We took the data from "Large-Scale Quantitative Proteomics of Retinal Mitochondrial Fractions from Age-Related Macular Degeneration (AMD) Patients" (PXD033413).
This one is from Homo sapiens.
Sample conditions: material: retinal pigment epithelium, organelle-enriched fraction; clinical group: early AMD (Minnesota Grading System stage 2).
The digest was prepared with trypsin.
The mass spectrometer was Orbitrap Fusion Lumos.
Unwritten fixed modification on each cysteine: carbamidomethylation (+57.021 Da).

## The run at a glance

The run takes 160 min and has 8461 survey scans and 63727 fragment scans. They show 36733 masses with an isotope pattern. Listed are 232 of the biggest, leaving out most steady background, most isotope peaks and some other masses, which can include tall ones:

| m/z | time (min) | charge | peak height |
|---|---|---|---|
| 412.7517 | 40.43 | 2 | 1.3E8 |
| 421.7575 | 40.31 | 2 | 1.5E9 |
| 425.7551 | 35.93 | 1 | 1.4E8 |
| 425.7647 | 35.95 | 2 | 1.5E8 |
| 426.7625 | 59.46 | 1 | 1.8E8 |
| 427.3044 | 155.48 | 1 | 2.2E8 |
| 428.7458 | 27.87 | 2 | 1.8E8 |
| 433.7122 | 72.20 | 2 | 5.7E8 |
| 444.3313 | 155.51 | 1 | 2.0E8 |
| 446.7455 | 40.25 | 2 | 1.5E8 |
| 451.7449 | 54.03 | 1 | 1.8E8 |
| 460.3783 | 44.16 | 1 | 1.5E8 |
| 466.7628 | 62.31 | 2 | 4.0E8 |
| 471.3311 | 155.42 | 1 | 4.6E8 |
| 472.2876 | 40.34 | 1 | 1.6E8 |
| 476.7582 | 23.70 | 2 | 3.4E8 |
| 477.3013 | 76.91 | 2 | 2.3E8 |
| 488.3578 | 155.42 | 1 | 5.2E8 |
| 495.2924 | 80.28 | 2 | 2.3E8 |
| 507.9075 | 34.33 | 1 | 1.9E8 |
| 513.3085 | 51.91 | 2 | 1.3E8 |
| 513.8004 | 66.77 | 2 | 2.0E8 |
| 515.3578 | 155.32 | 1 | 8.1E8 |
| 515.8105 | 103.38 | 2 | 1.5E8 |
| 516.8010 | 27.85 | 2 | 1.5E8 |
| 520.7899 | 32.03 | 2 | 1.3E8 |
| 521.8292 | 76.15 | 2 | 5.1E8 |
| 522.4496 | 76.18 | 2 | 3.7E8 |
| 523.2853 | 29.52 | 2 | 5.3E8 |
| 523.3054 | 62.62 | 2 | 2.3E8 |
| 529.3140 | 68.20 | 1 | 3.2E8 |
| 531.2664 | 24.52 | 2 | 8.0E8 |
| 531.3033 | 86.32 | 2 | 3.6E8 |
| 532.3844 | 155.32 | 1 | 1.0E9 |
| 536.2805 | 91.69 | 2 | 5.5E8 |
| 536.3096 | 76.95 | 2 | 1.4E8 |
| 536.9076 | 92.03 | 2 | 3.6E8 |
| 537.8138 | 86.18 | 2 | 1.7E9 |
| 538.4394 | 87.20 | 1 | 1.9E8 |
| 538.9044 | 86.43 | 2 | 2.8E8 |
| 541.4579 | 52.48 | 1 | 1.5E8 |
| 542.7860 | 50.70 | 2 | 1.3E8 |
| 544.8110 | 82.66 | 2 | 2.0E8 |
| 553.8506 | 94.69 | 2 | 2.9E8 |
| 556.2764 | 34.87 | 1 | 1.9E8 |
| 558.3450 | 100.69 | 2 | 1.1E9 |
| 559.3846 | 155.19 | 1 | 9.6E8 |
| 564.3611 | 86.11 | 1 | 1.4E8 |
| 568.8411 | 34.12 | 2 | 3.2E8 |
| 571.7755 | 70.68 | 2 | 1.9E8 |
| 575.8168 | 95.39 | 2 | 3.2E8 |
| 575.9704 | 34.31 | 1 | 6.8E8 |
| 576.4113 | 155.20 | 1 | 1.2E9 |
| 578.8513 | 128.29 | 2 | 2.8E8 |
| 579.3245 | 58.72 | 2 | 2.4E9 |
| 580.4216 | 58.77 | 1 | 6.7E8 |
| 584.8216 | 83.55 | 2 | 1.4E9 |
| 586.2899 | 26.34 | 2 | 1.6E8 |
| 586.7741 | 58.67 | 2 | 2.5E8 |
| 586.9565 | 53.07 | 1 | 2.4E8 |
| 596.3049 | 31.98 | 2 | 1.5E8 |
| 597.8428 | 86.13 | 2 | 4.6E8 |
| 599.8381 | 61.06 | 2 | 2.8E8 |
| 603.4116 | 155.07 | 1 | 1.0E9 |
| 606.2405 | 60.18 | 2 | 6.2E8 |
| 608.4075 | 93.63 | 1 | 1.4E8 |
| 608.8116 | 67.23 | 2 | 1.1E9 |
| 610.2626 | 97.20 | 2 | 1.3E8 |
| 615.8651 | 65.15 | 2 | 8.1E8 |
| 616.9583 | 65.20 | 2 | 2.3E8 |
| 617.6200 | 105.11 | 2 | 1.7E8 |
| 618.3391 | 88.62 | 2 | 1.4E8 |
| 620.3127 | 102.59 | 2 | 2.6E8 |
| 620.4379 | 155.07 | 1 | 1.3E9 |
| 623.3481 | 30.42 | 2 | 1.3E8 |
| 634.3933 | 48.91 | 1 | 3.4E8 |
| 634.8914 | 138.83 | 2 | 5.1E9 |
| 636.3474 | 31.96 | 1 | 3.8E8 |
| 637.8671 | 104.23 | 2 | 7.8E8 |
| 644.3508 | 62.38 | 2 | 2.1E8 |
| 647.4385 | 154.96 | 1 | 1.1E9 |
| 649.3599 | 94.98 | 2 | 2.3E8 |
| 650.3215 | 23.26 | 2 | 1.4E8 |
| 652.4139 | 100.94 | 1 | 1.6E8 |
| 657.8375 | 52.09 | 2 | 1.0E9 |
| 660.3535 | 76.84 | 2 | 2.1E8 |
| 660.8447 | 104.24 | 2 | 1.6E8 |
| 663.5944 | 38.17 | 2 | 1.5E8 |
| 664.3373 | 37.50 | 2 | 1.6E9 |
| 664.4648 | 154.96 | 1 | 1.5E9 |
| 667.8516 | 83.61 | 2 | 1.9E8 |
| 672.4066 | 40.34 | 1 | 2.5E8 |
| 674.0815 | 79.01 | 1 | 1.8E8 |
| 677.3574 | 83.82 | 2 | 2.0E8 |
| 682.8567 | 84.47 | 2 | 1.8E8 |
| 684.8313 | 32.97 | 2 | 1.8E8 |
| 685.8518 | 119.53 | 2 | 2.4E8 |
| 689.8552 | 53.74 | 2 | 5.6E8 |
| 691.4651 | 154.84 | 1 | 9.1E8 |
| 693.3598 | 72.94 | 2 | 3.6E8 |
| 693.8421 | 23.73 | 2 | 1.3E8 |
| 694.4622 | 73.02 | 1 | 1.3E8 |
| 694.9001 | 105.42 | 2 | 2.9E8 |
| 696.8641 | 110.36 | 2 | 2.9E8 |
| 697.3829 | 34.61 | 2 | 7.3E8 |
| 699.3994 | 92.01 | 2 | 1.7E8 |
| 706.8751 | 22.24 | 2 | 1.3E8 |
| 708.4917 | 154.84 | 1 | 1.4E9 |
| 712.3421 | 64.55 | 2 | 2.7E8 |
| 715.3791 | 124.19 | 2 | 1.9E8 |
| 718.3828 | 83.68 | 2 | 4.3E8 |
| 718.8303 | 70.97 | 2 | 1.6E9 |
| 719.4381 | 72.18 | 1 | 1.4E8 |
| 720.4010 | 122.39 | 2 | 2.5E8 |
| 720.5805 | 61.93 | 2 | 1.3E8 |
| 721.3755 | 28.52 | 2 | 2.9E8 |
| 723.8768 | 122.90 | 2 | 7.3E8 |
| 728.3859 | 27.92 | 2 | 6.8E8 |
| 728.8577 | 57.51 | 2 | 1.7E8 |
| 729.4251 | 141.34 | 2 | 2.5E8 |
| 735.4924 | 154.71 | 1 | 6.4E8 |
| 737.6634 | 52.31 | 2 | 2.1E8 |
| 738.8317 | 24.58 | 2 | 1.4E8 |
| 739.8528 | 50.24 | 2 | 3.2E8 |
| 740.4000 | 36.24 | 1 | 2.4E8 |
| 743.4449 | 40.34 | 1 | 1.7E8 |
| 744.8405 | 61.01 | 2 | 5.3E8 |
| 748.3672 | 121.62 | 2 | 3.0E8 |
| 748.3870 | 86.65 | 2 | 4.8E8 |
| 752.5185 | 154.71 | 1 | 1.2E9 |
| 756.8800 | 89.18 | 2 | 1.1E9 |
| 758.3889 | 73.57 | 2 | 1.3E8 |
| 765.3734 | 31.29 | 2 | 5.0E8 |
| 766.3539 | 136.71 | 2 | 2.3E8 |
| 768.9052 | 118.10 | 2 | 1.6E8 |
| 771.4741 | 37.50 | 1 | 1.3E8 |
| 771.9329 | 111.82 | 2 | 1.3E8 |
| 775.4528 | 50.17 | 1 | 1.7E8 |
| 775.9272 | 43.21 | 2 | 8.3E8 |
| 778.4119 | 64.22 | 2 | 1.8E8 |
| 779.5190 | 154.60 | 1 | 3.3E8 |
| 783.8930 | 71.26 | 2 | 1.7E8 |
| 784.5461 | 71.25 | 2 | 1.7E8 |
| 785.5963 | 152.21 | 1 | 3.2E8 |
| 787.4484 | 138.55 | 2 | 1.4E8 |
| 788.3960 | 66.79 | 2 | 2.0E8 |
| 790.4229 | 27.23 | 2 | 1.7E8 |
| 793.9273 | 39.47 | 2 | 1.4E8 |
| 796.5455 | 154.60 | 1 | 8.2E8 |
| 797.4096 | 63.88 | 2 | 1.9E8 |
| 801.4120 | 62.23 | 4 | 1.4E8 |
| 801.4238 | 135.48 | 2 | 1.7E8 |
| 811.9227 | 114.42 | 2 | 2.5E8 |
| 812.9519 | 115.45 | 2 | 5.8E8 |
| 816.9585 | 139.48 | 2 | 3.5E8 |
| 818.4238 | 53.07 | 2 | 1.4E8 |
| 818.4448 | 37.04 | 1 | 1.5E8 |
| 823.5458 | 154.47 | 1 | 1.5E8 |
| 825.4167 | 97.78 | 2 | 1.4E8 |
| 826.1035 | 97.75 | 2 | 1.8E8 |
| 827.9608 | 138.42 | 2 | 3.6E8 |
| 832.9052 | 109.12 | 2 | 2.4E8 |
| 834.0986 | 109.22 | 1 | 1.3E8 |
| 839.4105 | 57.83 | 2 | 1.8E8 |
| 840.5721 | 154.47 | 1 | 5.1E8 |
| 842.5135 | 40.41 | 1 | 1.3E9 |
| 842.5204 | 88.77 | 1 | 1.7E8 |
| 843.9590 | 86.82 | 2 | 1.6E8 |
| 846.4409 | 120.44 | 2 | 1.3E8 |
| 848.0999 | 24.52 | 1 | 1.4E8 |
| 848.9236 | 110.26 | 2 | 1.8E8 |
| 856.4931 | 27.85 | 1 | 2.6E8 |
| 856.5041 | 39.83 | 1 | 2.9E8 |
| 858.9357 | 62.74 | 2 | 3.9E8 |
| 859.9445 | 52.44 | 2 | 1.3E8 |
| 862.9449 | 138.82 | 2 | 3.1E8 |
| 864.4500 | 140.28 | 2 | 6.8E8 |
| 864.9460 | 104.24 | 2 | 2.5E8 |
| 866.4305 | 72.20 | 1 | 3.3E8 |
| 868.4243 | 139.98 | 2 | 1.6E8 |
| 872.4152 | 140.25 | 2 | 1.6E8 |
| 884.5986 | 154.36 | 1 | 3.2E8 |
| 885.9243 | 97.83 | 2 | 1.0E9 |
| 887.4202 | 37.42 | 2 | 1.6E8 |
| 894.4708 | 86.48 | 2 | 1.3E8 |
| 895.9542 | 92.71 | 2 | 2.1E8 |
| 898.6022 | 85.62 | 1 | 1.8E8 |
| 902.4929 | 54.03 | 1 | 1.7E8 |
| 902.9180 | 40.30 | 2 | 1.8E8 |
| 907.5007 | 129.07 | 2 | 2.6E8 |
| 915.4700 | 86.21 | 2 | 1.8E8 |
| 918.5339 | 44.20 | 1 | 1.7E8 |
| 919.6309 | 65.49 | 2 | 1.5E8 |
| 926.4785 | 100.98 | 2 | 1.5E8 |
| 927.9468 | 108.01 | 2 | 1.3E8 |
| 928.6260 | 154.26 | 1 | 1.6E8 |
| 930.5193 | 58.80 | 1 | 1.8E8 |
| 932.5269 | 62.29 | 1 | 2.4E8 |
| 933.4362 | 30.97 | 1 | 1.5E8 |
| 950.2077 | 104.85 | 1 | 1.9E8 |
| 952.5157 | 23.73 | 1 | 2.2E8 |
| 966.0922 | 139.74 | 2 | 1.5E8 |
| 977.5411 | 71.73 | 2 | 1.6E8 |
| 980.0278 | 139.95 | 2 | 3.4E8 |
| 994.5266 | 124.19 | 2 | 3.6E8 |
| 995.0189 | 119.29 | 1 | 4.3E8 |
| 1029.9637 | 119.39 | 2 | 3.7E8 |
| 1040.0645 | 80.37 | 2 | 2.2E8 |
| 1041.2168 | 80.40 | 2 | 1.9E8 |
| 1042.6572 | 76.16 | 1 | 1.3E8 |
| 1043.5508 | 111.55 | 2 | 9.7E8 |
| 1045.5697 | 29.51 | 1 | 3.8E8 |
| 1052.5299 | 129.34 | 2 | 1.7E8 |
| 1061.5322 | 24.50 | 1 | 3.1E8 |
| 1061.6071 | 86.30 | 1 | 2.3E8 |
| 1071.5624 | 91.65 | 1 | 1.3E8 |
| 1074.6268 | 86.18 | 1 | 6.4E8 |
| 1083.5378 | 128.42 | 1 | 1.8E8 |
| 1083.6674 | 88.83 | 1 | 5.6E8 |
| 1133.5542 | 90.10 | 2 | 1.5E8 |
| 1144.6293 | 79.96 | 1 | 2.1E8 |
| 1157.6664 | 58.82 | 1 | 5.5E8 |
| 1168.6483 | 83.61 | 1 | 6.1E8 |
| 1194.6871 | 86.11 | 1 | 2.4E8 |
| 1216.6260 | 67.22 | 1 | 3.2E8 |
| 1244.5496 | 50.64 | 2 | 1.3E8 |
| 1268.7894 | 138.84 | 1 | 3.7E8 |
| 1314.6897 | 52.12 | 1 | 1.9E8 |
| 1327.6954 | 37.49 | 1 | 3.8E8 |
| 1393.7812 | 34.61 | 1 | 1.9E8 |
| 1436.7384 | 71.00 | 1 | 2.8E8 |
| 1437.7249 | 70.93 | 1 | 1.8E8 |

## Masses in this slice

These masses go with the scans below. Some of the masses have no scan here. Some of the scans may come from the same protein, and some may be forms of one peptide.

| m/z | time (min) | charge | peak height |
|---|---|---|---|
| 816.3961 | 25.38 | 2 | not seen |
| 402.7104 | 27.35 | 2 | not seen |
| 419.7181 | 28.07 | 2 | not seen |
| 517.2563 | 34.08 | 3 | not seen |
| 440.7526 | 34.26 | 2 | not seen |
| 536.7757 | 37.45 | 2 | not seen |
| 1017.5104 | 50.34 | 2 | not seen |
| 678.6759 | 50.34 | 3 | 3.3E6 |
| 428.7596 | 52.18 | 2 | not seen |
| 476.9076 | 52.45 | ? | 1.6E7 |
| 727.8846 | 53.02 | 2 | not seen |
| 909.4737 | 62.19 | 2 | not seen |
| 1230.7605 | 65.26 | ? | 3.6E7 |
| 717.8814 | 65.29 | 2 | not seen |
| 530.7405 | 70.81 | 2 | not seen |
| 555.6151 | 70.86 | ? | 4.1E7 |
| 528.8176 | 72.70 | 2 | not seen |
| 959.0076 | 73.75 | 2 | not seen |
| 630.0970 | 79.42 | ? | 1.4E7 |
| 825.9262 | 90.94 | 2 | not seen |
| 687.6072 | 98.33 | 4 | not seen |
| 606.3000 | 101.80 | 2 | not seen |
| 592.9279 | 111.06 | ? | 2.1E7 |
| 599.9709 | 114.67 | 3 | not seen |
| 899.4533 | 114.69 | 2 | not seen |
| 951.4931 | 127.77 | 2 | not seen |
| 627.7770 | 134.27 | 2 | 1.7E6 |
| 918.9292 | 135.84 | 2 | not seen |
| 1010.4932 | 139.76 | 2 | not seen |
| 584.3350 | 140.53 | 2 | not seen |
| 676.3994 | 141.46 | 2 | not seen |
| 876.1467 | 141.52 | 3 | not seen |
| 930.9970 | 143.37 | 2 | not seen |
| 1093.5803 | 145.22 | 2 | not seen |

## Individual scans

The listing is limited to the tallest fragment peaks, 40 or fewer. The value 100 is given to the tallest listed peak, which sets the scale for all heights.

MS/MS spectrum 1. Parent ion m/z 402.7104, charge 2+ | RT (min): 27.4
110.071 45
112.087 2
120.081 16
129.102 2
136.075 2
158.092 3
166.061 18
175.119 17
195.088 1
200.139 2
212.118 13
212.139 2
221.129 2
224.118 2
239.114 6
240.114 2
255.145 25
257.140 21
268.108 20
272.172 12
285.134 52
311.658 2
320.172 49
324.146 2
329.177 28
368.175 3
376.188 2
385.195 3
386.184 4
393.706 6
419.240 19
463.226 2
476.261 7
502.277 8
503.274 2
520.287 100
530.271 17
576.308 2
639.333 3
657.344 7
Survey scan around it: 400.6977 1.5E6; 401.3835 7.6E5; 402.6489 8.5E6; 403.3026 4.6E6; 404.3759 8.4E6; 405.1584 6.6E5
Top candidate: unknown

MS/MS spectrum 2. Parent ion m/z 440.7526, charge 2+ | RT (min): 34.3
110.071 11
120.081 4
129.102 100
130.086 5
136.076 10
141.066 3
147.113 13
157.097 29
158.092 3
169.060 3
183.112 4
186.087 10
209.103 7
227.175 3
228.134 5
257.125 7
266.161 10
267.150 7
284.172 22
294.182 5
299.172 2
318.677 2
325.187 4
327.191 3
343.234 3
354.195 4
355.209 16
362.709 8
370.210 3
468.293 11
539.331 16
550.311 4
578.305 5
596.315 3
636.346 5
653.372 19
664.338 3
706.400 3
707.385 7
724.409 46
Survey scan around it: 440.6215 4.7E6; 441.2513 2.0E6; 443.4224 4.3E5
Top candidate: GVANALAHK
Probability: 0.99
Identified fragments: 110.07 immonium H; 129.10 a2+; 130.09 y1-NH3+; 147.11 y1+; 157.10 b2+; 158.09 int AN-CO; 186.09 int AN; 209.10 int AH; 228.13 b3+; 257.13 int ANA; 266.16 y2-H2O+; 284.17 y2+; 299.17 int NAL; 318.68 y6-NH3++; 327.19 y6++; 354.20 y7-NH3++; 355.21 y3+; 362.71 y7++; 370.21 int ANAL; 468.29 y4+; 539.33 y5+; 636.35 y6-NH3+; 653.37 y6+; 707.39 y7-NH3+; 724.41 y7+

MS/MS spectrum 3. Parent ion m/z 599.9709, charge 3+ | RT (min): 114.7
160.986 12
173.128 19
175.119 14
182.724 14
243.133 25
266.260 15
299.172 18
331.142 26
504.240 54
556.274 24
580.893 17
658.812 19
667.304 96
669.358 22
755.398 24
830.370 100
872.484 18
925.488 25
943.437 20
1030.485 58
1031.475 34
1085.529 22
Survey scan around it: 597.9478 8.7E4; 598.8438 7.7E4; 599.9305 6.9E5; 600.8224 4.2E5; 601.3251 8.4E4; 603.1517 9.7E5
Top candidate: QAVQELVSLYYEEAR
Probability: 0.99
Identified fragments: 175.12 y1+; 243.13 int EL; 299.17 b3+; 504.24 y4+; 556.27 b5+; 667.30 y5+; 669.36 b6+; 830.37 y6+; 1030.49 y8+

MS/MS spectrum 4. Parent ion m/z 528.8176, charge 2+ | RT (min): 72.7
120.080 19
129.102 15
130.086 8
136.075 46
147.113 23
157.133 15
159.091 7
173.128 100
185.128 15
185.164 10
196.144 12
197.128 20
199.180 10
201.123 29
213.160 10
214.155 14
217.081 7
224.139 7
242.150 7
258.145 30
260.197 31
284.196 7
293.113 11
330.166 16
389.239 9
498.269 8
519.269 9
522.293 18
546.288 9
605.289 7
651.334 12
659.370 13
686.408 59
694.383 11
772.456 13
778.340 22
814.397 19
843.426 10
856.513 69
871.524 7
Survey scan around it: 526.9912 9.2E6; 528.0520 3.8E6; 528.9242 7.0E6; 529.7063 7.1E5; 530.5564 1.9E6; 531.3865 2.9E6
Top candidate: TVGLPTVLEK
Probability: 0.98
Identified fragments: 129.10 y1-H2O+; 130.09 y1-NH3+; 147.11 y1+; 173.13 a2+; 185.16 int VL-CO; 201.12 b2+; 213.16 int VL; 258.15 b3+; 389.24 y3+; 686.41 y6+; 856.51 y8+

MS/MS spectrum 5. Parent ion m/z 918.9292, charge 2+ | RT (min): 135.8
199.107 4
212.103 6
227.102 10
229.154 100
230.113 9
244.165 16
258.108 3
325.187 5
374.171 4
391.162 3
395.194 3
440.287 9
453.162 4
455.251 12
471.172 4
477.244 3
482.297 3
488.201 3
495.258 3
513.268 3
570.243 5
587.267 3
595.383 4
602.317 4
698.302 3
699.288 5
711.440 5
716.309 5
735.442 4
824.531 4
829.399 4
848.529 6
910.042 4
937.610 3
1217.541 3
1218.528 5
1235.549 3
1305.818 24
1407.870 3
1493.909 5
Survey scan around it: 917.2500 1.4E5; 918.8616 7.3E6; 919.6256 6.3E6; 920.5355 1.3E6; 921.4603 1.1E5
Top candidate: QETEVELYNEFPEPI
Probability: 0.99
Identified fragments: 199.11 int PE-CO; 227.10 int PE; 229.15 y2+; 230.11 a2+; 258.11 b2+; 374.17 int EFP; 391.16 int NEF; 455.25 y4+; 471.17 b4-NH3+; 488.20 b4+; 570.24 b5-NH3+; 587.27 b5+; 602.32 y5+; 698.30 b6-H2O+; 699.29 b6-NH3+; 716.31 b6+; 829.40 b7+; 1217.54 b10-H2O+; 1218.53 b10-NH3+; 1235.55 b10+

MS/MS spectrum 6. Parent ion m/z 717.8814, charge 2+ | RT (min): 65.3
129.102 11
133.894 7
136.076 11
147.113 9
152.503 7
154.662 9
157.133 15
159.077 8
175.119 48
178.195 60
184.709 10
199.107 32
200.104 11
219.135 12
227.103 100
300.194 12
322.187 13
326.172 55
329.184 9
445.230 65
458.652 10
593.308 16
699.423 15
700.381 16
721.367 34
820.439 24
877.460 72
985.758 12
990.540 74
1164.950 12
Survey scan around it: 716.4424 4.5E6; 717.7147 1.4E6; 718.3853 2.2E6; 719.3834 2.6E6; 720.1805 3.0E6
Top candidate: IAHAEAQVGLPEVT
Probability: 0.99
Identified fragments: 157.13 a2+; 199.11 int PE-CO; 200.10 int AQ; 219.14 y2+; 227.10 int PE; 322.19 b3+; 326.17 int PEV; 445.23 y4+; 593.31 b6+; 721.37 b7+; 820.44 b8+; 877.46 b9+; 990.54 b10+

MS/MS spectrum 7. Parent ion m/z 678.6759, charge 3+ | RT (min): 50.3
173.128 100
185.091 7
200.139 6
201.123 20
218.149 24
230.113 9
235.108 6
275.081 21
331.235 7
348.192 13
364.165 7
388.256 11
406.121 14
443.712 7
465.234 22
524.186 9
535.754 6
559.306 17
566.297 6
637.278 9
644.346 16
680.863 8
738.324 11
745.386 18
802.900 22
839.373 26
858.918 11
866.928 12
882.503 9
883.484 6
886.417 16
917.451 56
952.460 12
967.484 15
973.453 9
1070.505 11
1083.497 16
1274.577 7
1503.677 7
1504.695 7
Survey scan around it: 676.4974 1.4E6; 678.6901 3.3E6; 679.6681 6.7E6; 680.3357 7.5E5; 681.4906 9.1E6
Top candidate: TVTQDEGIRPSTTMEGLAK
Probability: 0.90
Identified fragments: 173.13 a2+; 185.09 int PS; 200.14 y2-H2O+; 201.12 b2+; 218.15 y2+; 230.11 int TQ; 331.24 y3+; 388.26 y4+; 680.86 y13++; 745.39 y14++; 802.90 y15++; 866.93 y16++; 917.45 y17++

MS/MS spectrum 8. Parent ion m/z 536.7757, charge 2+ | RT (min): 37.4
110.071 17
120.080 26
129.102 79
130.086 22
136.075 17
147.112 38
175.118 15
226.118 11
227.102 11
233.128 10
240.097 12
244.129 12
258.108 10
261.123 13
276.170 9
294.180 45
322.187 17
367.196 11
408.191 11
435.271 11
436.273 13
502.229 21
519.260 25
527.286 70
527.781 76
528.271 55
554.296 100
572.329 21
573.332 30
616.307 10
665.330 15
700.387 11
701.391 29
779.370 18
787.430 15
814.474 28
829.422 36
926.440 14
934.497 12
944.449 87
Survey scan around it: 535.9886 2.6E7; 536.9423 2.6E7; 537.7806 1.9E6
Top candidate: KDFQPYFK
Probability: 0.99
Identified fragments: 120.08 immonium F; 129.10 y1-H2O+; 130.09 y1-NH3+; 136.08 immonium Y; 147.11 y1+; 226.12 b2-H2O+; 227.10 b2-NH3+; 233.13 int PY-CO; 244.13 b2+; 261.12 int PY; 276.17 y2-H2O+; 294.18 y2+; 408.19 int PYF; 502.23 b4-NH3+; 519.26 b4+; 554.30 y4+; 616.31 b5+; 665.33 y5-NH3+; 779.37 b6+; 829.42 y6+; 926.44 b7+; 944.45 y7+

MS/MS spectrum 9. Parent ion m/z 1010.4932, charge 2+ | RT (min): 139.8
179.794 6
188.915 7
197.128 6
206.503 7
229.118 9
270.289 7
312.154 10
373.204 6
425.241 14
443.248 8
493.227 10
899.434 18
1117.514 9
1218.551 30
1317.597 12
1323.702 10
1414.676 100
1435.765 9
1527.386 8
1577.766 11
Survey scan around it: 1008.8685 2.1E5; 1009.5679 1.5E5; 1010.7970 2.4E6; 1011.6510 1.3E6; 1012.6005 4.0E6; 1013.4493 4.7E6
Top candidate: LDLTYPVTSMFTGSAFNR
Probability: 0.90
Identified fragments: 197.13 int PV; 229.12 b2+; 425.24 b4-H2O+; 443.25 b4+; 493.23 int DLTY; 899.43 y8+; 1117.51 y10+; 1218.55 y11+; 1414.68 y13+

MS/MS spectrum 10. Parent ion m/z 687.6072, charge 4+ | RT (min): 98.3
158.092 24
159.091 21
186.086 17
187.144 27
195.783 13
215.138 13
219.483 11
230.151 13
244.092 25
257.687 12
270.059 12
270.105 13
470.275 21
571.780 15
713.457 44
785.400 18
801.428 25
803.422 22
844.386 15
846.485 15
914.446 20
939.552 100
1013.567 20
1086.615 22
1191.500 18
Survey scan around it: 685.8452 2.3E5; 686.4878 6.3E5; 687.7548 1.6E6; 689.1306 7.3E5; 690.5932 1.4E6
Top candidate: NALKQETEVELYNEFPEPIKLDK
Probability: 0.90
Identified fragments: 158.09 a2+; 186.09 b2+; 244.09 int NE; 470.28 y8++; 571.78 b10++; 713.46 y6+; 785.40 b7+; 803.42 y13++; 914.45 b8+; 939.55 y8+; 1086.62 y9+

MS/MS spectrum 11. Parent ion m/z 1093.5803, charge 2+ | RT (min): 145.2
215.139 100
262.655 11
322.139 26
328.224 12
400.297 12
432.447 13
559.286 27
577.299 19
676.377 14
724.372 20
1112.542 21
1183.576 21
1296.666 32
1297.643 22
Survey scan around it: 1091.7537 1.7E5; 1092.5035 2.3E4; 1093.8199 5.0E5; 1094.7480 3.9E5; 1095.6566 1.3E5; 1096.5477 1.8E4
Top candidate: SYAVVGVPPDIMGIGPAYAIPV
Probability: 0.60
Identified fragments: 215.14 y2+; 322.14 b3+; 328.22 y3+; 559.29 b6-H2O+; 577.30 b6+; 676.38 b7+

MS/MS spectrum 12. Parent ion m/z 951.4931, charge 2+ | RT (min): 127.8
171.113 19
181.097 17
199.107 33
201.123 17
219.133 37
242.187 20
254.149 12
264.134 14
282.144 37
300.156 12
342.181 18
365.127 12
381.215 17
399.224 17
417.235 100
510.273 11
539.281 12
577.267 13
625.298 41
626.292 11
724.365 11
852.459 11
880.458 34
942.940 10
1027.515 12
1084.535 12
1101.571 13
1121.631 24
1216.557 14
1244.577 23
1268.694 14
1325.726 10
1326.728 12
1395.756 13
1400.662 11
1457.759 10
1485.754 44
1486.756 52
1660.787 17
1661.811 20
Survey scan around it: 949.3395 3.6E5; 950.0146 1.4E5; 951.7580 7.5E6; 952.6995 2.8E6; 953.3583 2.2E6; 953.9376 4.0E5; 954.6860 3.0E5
Top candidate: LKPPFPADVGVFGCPTTV
Probability: 0.90
Identified fragments: 201.12 y2-H2O+; 219.13 y2+; 242.19 b2+; 282.14 int PTT-H2O; 300.16 int PTT; 342.18 int PPF; 365.13 int FGC; 399.22 y4-H2O+; 417.24 y4+; 510.27 int PPFPA; 539.28 int PADVGV; 577.27 y5+; 625.30 int PPFPAD; 1121.63 b11+; 1268.69 b12+; 1325.73 b13+; 1326.73 b13+ isotope; 1457.76 a14+; 1485.75 b14+; 1486.76 b14+ isotope; 1660.79 y16+

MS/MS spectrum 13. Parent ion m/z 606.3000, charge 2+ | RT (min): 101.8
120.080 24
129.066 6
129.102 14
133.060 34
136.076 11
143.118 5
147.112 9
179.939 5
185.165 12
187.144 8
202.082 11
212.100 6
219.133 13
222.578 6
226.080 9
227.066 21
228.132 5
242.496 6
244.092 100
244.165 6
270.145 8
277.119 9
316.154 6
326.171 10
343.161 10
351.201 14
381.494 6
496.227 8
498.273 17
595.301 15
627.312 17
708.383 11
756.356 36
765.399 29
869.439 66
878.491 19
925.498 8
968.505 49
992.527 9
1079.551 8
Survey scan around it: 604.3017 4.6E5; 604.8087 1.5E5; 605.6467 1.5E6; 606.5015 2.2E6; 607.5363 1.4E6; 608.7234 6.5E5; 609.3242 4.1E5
Top candidate: DQVLEEFGFK
Probability: 0.99
Identified fragments: 120.08 immonium F; 129.10 y1-H2O+; 147.11 y1+; 226.08 b2-H2O+; 227.07 b2-NH3+; 228.13 int QV; 244.09 b2+; 277.12 int EF; 343.16 b3+; 351.20 y3+; 498.27 y4+; 627.31 y5+; 756.36 y6+; 869.44 y7+; 968.51 y8+; 1079.55 y9-NH3+

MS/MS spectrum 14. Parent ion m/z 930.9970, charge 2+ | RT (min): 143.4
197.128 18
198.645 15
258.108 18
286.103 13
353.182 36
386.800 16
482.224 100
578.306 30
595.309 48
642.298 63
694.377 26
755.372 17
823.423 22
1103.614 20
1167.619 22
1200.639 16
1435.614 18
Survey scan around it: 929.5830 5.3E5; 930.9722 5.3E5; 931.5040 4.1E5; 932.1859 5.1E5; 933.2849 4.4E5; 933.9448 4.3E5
Top candidate: (-17.03)-QIQELVEAIVLPM(+15.99)NHK
Probability: 0.90
Identified fragments: 197.13 a2+; 258.11 int QE; 353.18 b3+; 482.22 b4+; 578.31 y5-CH4SO+; 595.31 b5+; 642.30 y5+; 694.38 b6+; 823.42 b7+; 1103.61 y10-CH4SO+; 1167.62 y10+

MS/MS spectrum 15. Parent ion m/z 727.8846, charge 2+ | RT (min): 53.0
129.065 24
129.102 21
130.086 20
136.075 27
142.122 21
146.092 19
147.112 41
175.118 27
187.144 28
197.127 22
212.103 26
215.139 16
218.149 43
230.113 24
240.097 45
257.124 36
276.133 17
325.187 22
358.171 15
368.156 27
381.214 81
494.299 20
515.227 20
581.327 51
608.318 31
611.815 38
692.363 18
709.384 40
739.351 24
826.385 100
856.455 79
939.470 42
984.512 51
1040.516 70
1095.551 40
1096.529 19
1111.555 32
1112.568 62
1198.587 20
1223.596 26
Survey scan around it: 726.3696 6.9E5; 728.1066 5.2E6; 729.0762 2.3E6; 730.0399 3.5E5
Top candidate: ITQQQFQSIYAK
Probability: 0.99
Identified fragments: 129.10 y1-H2O+; 130.09 y1-NH3+; 136.08 immonium Y; 147.11 y1+; 187.14 a2+; 197.13 b2-H2O+; 212.10 int TQ-H2O; 215.14 b2+; 218.15 y2+; 230.11 int TQ; 276.13 int QF; 325.19 b3-H2O+; 358.17 int TQQ; 381.21 y3+; 494.30 y4+; 581.33 y5+; 611.82 y10-H2O++; 692.36 y6-NH3+; 709.38 y6+; 856.46 y7+; 984.51 y8+; 1095.55 y9-NH3+; 1112.57 y9+; 1223.60 y10-NH3+
Likely also present: AGAGSATLSMAYAGAR/2 at m/z 727.86, with 129.07 b2+; 175.12 y1+; 257.12 b4+; 739.35 y7+; 826.39 y8+; 939.47 y9+; 1040.52 y10+; 1111.56 y11+; 1198.59 y12+

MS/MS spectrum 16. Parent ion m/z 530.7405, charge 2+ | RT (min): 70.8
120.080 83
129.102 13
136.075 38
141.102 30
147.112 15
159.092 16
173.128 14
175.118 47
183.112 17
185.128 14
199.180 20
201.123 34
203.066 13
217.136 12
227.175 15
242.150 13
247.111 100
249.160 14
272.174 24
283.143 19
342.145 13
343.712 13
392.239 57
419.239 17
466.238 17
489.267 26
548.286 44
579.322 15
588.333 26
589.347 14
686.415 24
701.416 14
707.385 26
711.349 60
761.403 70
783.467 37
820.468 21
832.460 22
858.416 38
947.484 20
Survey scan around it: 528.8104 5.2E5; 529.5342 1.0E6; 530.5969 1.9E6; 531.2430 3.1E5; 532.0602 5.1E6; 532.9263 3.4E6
Top candidate: SDFYEIMR
Probability: 0.99
Identified fragments: 120.08 immonium F; 136.08 immonium Y; 175.12 y1+; 203.07 b2+; 419.24 y3+; 548.29 y4+; 711.35 y5+; 858.42 y6+

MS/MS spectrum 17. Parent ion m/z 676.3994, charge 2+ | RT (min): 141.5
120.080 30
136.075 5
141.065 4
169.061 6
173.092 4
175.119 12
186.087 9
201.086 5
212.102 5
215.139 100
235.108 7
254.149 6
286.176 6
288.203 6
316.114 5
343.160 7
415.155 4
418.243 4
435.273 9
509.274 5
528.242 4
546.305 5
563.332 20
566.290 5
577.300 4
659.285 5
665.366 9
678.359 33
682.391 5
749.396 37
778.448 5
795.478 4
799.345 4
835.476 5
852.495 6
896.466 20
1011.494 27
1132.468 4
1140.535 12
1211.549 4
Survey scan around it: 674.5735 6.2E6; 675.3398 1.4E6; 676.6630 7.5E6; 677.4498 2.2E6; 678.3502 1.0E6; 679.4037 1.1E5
Top candidate: QLGNLGVLGITAPV
Probability: 0.90
Identified fragments: 215.14 y2+; 286.18 y3+; 509.27 b5-NH3+; 566.29 b6-NH3+; 665.37 b7-NH3+; 682.39 b7+; 778.45 b8-NH3+; 795.48 b8+; 835.48 b9-NH3+; 852.50 b9+

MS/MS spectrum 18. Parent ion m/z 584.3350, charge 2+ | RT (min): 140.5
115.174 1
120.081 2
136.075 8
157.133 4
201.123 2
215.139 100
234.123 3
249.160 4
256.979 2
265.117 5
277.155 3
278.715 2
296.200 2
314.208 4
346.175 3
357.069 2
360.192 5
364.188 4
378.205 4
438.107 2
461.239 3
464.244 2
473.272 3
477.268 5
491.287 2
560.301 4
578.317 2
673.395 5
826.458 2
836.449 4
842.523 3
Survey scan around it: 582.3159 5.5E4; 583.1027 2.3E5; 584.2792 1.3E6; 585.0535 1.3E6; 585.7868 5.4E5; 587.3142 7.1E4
Top candidate: LYTLVTYVPV
Probability: 0.99
Identified fragments: 136.08 immonium Y; 201.12 int VT; 215.14 y2+; 249.16 a2+; 265.12 int YT; 277.16 b2+; 314.21 y3+; 346.18 int VTY-H2O; 360.19 b3-H2O+; 364.19 int VTY; 378.21 b3+; 461.24 int TYVP; 473.27 b4-H2O+; 477.27 y4+; 491.29 b4+; 560.30 y5-H2O+; 578.32 y5+; 673.40 b6-H2O+; 836.45 b7-H2O+

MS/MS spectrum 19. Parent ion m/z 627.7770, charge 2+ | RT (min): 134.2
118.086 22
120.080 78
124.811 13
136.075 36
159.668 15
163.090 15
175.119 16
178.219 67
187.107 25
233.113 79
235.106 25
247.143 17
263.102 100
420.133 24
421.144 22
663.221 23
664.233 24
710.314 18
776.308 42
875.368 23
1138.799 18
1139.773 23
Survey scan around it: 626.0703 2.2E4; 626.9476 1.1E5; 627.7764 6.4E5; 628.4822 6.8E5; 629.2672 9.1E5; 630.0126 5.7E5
Top candidate: GADCCVLVFDV
Probability: 0.99
Identified fragments: 118.09 y1+; 120.08 immonium F; 233.11 y2+; 663.22 b6+; 776.31 b7+; 875.37 b8+

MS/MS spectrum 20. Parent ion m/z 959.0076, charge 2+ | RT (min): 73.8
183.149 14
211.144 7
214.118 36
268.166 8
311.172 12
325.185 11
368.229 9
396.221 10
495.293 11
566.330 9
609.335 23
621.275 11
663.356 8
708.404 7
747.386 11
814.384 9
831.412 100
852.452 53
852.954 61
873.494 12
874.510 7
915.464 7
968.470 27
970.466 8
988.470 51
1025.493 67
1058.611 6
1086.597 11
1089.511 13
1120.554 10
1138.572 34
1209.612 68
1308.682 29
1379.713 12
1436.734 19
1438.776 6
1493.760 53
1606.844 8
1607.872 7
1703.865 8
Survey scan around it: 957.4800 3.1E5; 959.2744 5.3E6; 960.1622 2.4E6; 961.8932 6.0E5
Top candidate: VNPLGGAVALGHPLGCTGAR
Probability: 0.99
Identified fragments: 183.15 int PL-CO; 211.14 int PL; 214.12 b2+; 268.17 int PLG; 311.17 b3+; 325.19 int NPL; 396.22 int PLGGA; 495.29 int PLGGAV; 609.34 b7+; 621.28 y6+; 708.40 b8+; 747.39 y16++; 814.38 y8-NH3+; 831.41 y8+; 852.45 y18++; 852.95 y18++ isotope; 874.51 b10-H2O+; 968.47 y9+; 1025.49 y10+; 1058.61 a12+; 1086.60 b12+; 1138.57 y11+; 1209.61 y12+; 1308.68 y13+; 1379.71 y14+; 1436.73 y15+; 1493.76 y16+; 1606.84 y17+

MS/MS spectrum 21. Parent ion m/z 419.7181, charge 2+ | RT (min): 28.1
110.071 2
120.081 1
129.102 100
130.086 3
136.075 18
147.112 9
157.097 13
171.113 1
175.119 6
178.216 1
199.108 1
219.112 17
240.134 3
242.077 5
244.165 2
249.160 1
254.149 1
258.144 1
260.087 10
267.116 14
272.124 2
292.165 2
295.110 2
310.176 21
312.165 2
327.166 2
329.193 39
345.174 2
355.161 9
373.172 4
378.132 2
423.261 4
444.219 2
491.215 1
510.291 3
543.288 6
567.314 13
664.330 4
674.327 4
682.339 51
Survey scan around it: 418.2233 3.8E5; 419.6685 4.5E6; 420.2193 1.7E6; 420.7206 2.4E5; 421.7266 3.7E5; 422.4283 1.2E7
Top candidate: GVDGSLYK
Probability: 0.99
Identified fragments: 129.10 a2+; 130.09 y1-NH3+; 136.08 immonium Y; 147.11 y1+; 157.10 b2+; 240.13 int GSL-H2O; 242.08 int DGS-H2O; 258.14 int GSL; 260.09 int DGS; 272.12 b3+; 292.17 y2-H2O+; 310.18 y2+; 373.17 int DGSL; 423.26 y3+; 510.29 y4+; 567.31 y5+; 664.33 y6-H2O+; 682.34 y6+

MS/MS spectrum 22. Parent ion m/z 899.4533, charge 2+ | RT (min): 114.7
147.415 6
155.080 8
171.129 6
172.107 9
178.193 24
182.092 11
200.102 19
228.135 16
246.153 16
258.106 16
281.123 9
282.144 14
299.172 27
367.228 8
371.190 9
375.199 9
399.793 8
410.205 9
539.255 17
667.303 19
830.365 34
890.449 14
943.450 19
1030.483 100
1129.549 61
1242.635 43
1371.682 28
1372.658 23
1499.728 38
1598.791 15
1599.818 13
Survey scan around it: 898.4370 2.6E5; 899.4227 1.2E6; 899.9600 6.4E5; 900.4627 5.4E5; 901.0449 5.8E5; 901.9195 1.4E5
Same neutral mass as scan 3, in a different charge state and at about the same time. Shared peaks include that scan's b3+, y5+, y6+ and y8+.
Top candidate: QAVQELVSLYYEEAR
Probability: 0.99
Identified fragments: 172.11 a2+; 182.09 b2-H2O+; 200.10 b2+; 228.14 int VQ; 246.15 y2+; 258.11 int QE; 282.14 b3-NH3+; 299.17 b3+; 371.19 int QEL; 375.20 y3+; 410.21 b4-NH3+; 667.30 y5+; 830.37 y6+; 890.45 precursor-H2O++; 943.45 y7+; 1030.48 y8+; 1129.55 y9+; 1242.64 y10+; 1371.68 y11+; 1499.73 y12+; 1598.79 y13+

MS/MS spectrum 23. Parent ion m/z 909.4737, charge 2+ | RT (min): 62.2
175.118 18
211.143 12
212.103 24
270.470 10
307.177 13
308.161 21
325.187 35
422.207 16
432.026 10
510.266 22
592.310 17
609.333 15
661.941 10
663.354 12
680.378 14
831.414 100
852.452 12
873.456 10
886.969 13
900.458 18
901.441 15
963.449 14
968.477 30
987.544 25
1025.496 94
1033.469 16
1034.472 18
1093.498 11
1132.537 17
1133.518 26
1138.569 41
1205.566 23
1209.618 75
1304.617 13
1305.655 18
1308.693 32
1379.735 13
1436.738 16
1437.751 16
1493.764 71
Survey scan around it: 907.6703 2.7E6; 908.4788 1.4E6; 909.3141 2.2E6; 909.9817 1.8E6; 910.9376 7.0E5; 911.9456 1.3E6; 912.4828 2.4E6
Compared with scan 20, this peptide measures about 99.07 Da lighter. The peaks in common include that scan's y10+, y11+, y12+, y13+, y14+, y15+, y16+ and y18++. Shifted by that mass: scan 20's b3+ to 212.10 (b2+ here), b7+ to 510.27 (b6+ here), b8+ to 609.33 (b7+ here), b12+ to 987.54 (b11+ here).
Top candidate: NPLGGAVALGHPLGCTGAR
Probability: 0.99
Identified fragments: 175.12 y1+; 211.14 int PL; 212.10 b2+; 307.18 b3-H2O+; 308.16 b3-NH3+; 325.19 b3+; 422.21 b5-NH3+; 510.27 b6+; 592.31 b7-NH3+; 609.33 b7+; 663.35 b8-NH3+; 680.38 b8+; 831.41 y8+; 852.45 y18++; 900.46 precursor-H2O++; 968.48 y9+; 987.54 b11+; 1025.50 y10+; 1138.57 y11+; 1209.62 y12+; 1308.69 y13+; 1379.74 y14+; 1436.74 y15+; 1437.75 y15+ isotope; 1493.76 y16+

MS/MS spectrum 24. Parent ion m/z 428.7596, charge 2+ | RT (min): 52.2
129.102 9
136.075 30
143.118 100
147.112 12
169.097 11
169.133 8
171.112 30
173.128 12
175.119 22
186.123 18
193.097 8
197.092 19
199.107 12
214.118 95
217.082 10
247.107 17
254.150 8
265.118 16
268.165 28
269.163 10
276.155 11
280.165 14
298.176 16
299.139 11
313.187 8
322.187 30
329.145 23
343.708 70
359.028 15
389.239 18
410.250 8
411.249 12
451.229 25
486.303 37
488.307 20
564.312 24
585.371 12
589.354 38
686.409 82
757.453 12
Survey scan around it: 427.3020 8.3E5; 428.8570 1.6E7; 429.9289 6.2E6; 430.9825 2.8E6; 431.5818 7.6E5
Relative to scan 4, this peptide measures about 200.12 Da lighter. The peaks in common include that scan's y1+, y3+ and y6+.
Top candidate: GLPTVLEK
Probability: 0.99
Identified fragments: 129.10 y1-H2O+; 143.12 a2+; 147.11 y1+; 171.11 b2+; 199.11 int PT; 268.17 b3+; 276.16 y2+; 280.17 int PTV-H2O; 298.18 int PTV; 343.71 y6++; 389.24 y3+; 488.31 y4+; 589.35 y5+; 686.41 y6+

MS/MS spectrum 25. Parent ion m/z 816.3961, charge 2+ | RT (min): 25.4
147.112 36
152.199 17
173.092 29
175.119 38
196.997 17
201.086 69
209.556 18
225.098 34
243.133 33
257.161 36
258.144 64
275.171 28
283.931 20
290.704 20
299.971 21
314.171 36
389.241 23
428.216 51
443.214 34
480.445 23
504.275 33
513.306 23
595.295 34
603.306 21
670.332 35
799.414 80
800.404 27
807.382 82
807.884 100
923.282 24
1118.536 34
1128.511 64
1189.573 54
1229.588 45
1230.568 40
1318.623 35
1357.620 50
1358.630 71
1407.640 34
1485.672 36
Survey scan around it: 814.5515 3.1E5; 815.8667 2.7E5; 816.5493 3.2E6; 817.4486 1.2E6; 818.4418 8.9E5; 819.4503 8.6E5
Top candidate: EALEAAEREETQQK
Probability: 0.98
Identified fragments: 147.11 y1+; 173.09 a2+; 201.09 b2+; 243.13 int LE; 257.16 y2-H2O+; 258.14 y2-NH3+; 275.17 y2+; 314.17 b3+; 443.21 b4+; 504.28 y4+; 595.30 y10++; 807.38 precursor-H2O++; 807.88 precursor-NH3++; 1118.54 y9+; 1128.51 b10+; 1189.57 y10+; 1318.62 y11+; 1357.62 b12+; 1358.63 b12+ isotope; 1485.67 b13+

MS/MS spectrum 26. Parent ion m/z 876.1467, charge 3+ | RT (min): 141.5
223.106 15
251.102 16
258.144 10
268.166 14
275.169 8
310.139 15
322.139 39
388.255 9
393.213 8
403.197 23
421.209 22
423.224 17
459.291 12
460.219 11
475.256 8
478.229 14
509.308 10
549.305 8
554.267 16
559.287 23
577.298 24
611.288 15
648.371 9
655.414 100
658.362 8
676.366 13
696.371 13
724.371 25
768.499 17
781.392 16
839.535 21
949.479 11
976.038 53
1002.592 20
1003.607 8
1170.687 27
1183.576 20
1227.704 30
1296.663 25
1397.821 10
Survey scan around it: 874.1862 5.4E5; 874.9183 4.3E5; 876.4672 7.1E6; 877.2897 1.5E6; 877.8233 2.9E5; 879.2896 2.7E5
Top candidate: SYAVVGVPPDIMGIGPAYAIPVALQK
Probability: 0.95
Identified fragments: 223.11 a2+; 251.10 b2+; 258.14 y2-NH3+; 268.17 int IGP; 275.17 y2+; 310.14 int PPD; 322.14 b3+; 388.26 y3+; 393.21 a4+; 403.20 b4-H2O+; 421.21 b4+; 423.22 int PPDI; 459.29 y4+; 509.31 int PVALQ; 549.31 a6+; 554.27 int PPDIM; 559.29 b6-H2O+; 577.30 b6+; 611.29 int PPDIMG; 648.37 a7+; 655.41 y6+; 658.36 b7-H2O+; 676.37 b7+; 768.50 y7+; 839.54 y8+; 976.04 y19++; 1002.59 y9+; 1170.69 y11+; 1227.70 y12+; 1397.82 y14+

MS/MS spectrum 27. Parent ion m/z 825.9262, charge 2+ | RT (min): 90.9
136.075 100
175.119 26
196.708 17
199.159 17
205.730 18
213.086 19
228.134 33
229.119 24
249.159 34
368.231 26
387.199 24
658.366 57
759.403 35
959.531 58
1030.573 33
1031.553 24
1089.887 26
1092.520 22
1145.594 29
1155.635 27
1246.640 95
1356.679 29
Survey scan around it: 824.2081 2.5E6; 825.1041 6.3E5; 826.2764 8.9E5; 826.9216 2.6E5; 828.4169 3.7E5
Top candidate: LYQTDASLTPWTVR
Probability: 0.99
Identified fragments: 136.08 immonium Y; 175.12 y1+; 249.16 a2+; 387.20 b3-H2O+; 658.37 y5+; 959.53 y8+; 1030.57 y9+; 1145.59 y10+; 1246.64 y11+; 1356.68 y12-H2O+

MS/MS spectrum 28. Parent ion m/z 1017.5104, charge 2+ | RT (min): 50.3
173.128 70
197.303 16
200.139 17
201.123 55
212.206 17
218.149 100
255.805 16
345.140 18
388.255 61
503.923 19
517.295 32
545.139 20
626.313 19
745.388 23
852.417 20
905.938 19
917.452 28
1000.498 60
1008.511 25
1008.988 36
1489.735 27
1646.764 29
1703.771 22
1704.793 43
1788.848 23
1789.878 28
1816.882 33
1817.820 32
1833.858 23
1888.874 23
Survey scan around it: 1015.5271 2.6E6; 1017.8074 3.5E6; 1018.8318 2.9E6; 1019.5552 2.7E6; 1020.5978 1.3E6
Same neutral mass as scan 7, in a different charge state and at about the same time. The peaks in common include that scan's b2+, y2+, y4+, y14++ and y17++.
Top candidate: TVTQDEGIRPSTTMEGLAK
Probability: 0.90
Identified fragments: 173.13 a2+; 200.14 y2-H2O+; 201.12 b2+; 218.15 y2+; 345.14 int TQD; 388.26 y4+; 517.30 y5+; 745.39 y14++; 917.45 y17++; 1000.50 b9+; 1008.51 precursor-H2O++; 1008.99 precursor-NH3++; 1646.76 b15+; 1703.77 b16+; 1816.88 b17+

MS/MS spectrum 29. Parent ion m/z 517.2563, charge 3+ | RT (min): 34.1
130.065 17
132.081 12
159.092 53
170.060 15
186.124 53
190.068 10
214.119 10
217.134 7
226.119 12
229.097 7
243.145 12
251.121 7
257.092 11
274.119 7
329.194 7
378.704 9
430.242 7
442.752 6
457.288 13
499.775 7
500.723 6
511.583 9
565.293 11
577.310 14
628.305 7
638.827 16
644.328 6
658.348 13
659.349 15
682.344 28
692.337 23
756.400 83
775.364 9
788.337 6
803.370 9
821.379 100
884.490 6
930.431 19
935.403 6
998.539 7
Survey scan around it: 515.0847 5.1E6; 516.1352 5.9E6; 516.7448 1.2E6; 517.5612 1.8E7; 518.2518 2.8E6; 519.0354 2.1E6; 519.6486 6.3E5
Top candidate: WSFMNKPSDGRPK
Probability: 0.99
Identified fragments: 159.09 immonium W; 243.15 int NK; 274.12 b2+; 378.70 y7++; 442.75 y8++; 457.29 y4+; 499.78 y9++; 511.58 precursor-NH3+++; 565.29 y10++; 638.83 y11++; 659.35 y6+; 682.34 y12++; 756.40 y7+; 884.49 y8+; 998.54 y9+
Likely also present: NVEDFTGPR/2 at m/z 517.75, with 214.12 b2+; 329.19 y3+; 430.24 y4+; 577.31 y5+; 692.34 y6+; 821.38 y7+

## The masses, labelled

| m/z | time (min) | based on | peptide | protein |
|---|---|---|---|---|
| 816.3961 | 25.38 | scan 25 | EALEAAEREETQQK | HOMER3 |
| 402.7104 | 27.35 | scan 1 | unknown | - |
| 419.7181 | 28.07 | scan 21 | GVDGSLYK | HK1 |
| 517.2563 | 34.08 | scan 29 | WSFMNKPSDGRPK | NDUFV1 |
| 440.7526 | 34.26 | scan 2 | GVANALAHK | HBB (or a close relative) |
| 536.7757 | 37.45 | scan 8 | KDFQPYFK | PRXL2A |
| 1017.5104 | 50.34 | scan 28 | TVTQDEGIRPSTTMEGLAK | ACAA1 |
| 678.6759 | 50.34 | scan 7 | TVTQDEGIRPSTTMEGLAK | ACAA1 |
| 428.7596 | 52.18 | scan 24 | GLPTVLEK | EHHADH |
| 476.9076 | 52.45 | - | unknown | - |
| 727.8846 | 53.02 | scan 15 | ITQQQFQSIYAK | RCVRN |
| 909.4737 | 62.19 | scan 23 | NPLGGAVALGHPLGCTGAR | ACAA1 |
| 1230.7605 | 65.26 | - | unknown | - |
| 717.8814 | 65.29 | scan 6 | IAHAEAQVGLPEVT | EHHADH |
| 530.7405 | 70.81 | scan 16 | SDFYEIMR | PNPLA6 |
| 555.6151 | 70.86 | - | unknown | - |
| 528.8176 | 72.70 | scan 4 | TVGLPTVLEK | EHHADH |
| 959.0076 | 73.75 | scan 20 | VNPLGGAVALGHPLGCTGAR | ACAA1 |
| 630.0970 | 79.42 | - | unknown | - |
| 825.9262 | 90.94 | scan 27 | LYQTDASLTPWTVR | PNPLA6 |
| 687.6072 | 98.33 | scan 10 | NALKQETEVELYNEFPEPIKLDK | RAB7A |
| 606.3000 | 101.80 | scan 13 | DQVLEEFGFK | EHHADH |
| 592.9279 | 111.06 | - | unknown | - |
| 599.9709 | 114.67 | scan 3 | QAVQELVSLYYEEAR | NAGLU |
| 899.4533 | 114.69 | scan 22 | QAVQELVSLYYEEAR | NAGLU |
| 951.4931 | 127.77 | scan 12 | LKPPFPADVGVFGCPTTV | NDUFV1 |
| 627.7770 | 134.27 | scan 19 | GADCCVLVFDV | RAB7A |
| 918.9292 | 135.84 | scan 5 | QETEVELYNEFPEPI | RAB7A |
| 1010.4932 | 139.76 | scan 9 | LDLTYPVTSMFTGSAFNR | PNPLA6 |
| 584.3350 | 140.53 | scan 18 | LYTLVTYVPV | RPL31 |
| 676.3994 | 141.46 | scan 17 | QLGNLGVLGITAPV | IVD |
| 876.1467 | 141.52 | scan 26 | SYAVVGVPPDIMGIGPAYAIPVALQK | ACAA1 |
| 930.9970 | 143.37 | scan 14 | (-17.03)-QIQELVEAIVLPM(+15.99)NHK | PSMC3 |
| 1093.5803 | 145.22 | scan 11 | SYAVVGVPPDIMGIGPAYAIPV (uncertain) | ACAA1, if the peptide is right |

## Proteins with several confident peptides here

- Scans 4, 6, 13 and 24: 4 peptides of Peroxisomal bifunctional enzyme (EHHADH, Q08426). These scans cover residues 113-126, 506-515 and 669-678 of its 723 residues.
- Scans 5, 10 and 19: 3 peptides of Ras-related protein Rab-7a (RAB7A, P51149). These scans cover residues 80-90 and 172-194 of its 207 residues.
- Scans 7, 20, 23, 26 and 28: 4 peptides of 3-ketoacyl-CoA thiolase, peroxisomal (ACAA1, P09110). These scans cover residues 241-259, 306-331 and 366-385 of its 424 residues. Scan 11 may belong here too.
- Scans 9, 16 and 27: 3 peptides of Patatin-like phospholipase domain-containing protein 6 (PNPLA6, Q8IY17). These scans cover residues 610-617, 853-866 and 1051-1068 of its 1375 residues.
- Scans 12 and 29: 2 peptides of NADH dehydrogenase [ubiquinone] flavoprotein 1, mitochondrial (NDUFV1, P49821). These scans cover residues 99-111 and 225-242 of its 464 residues.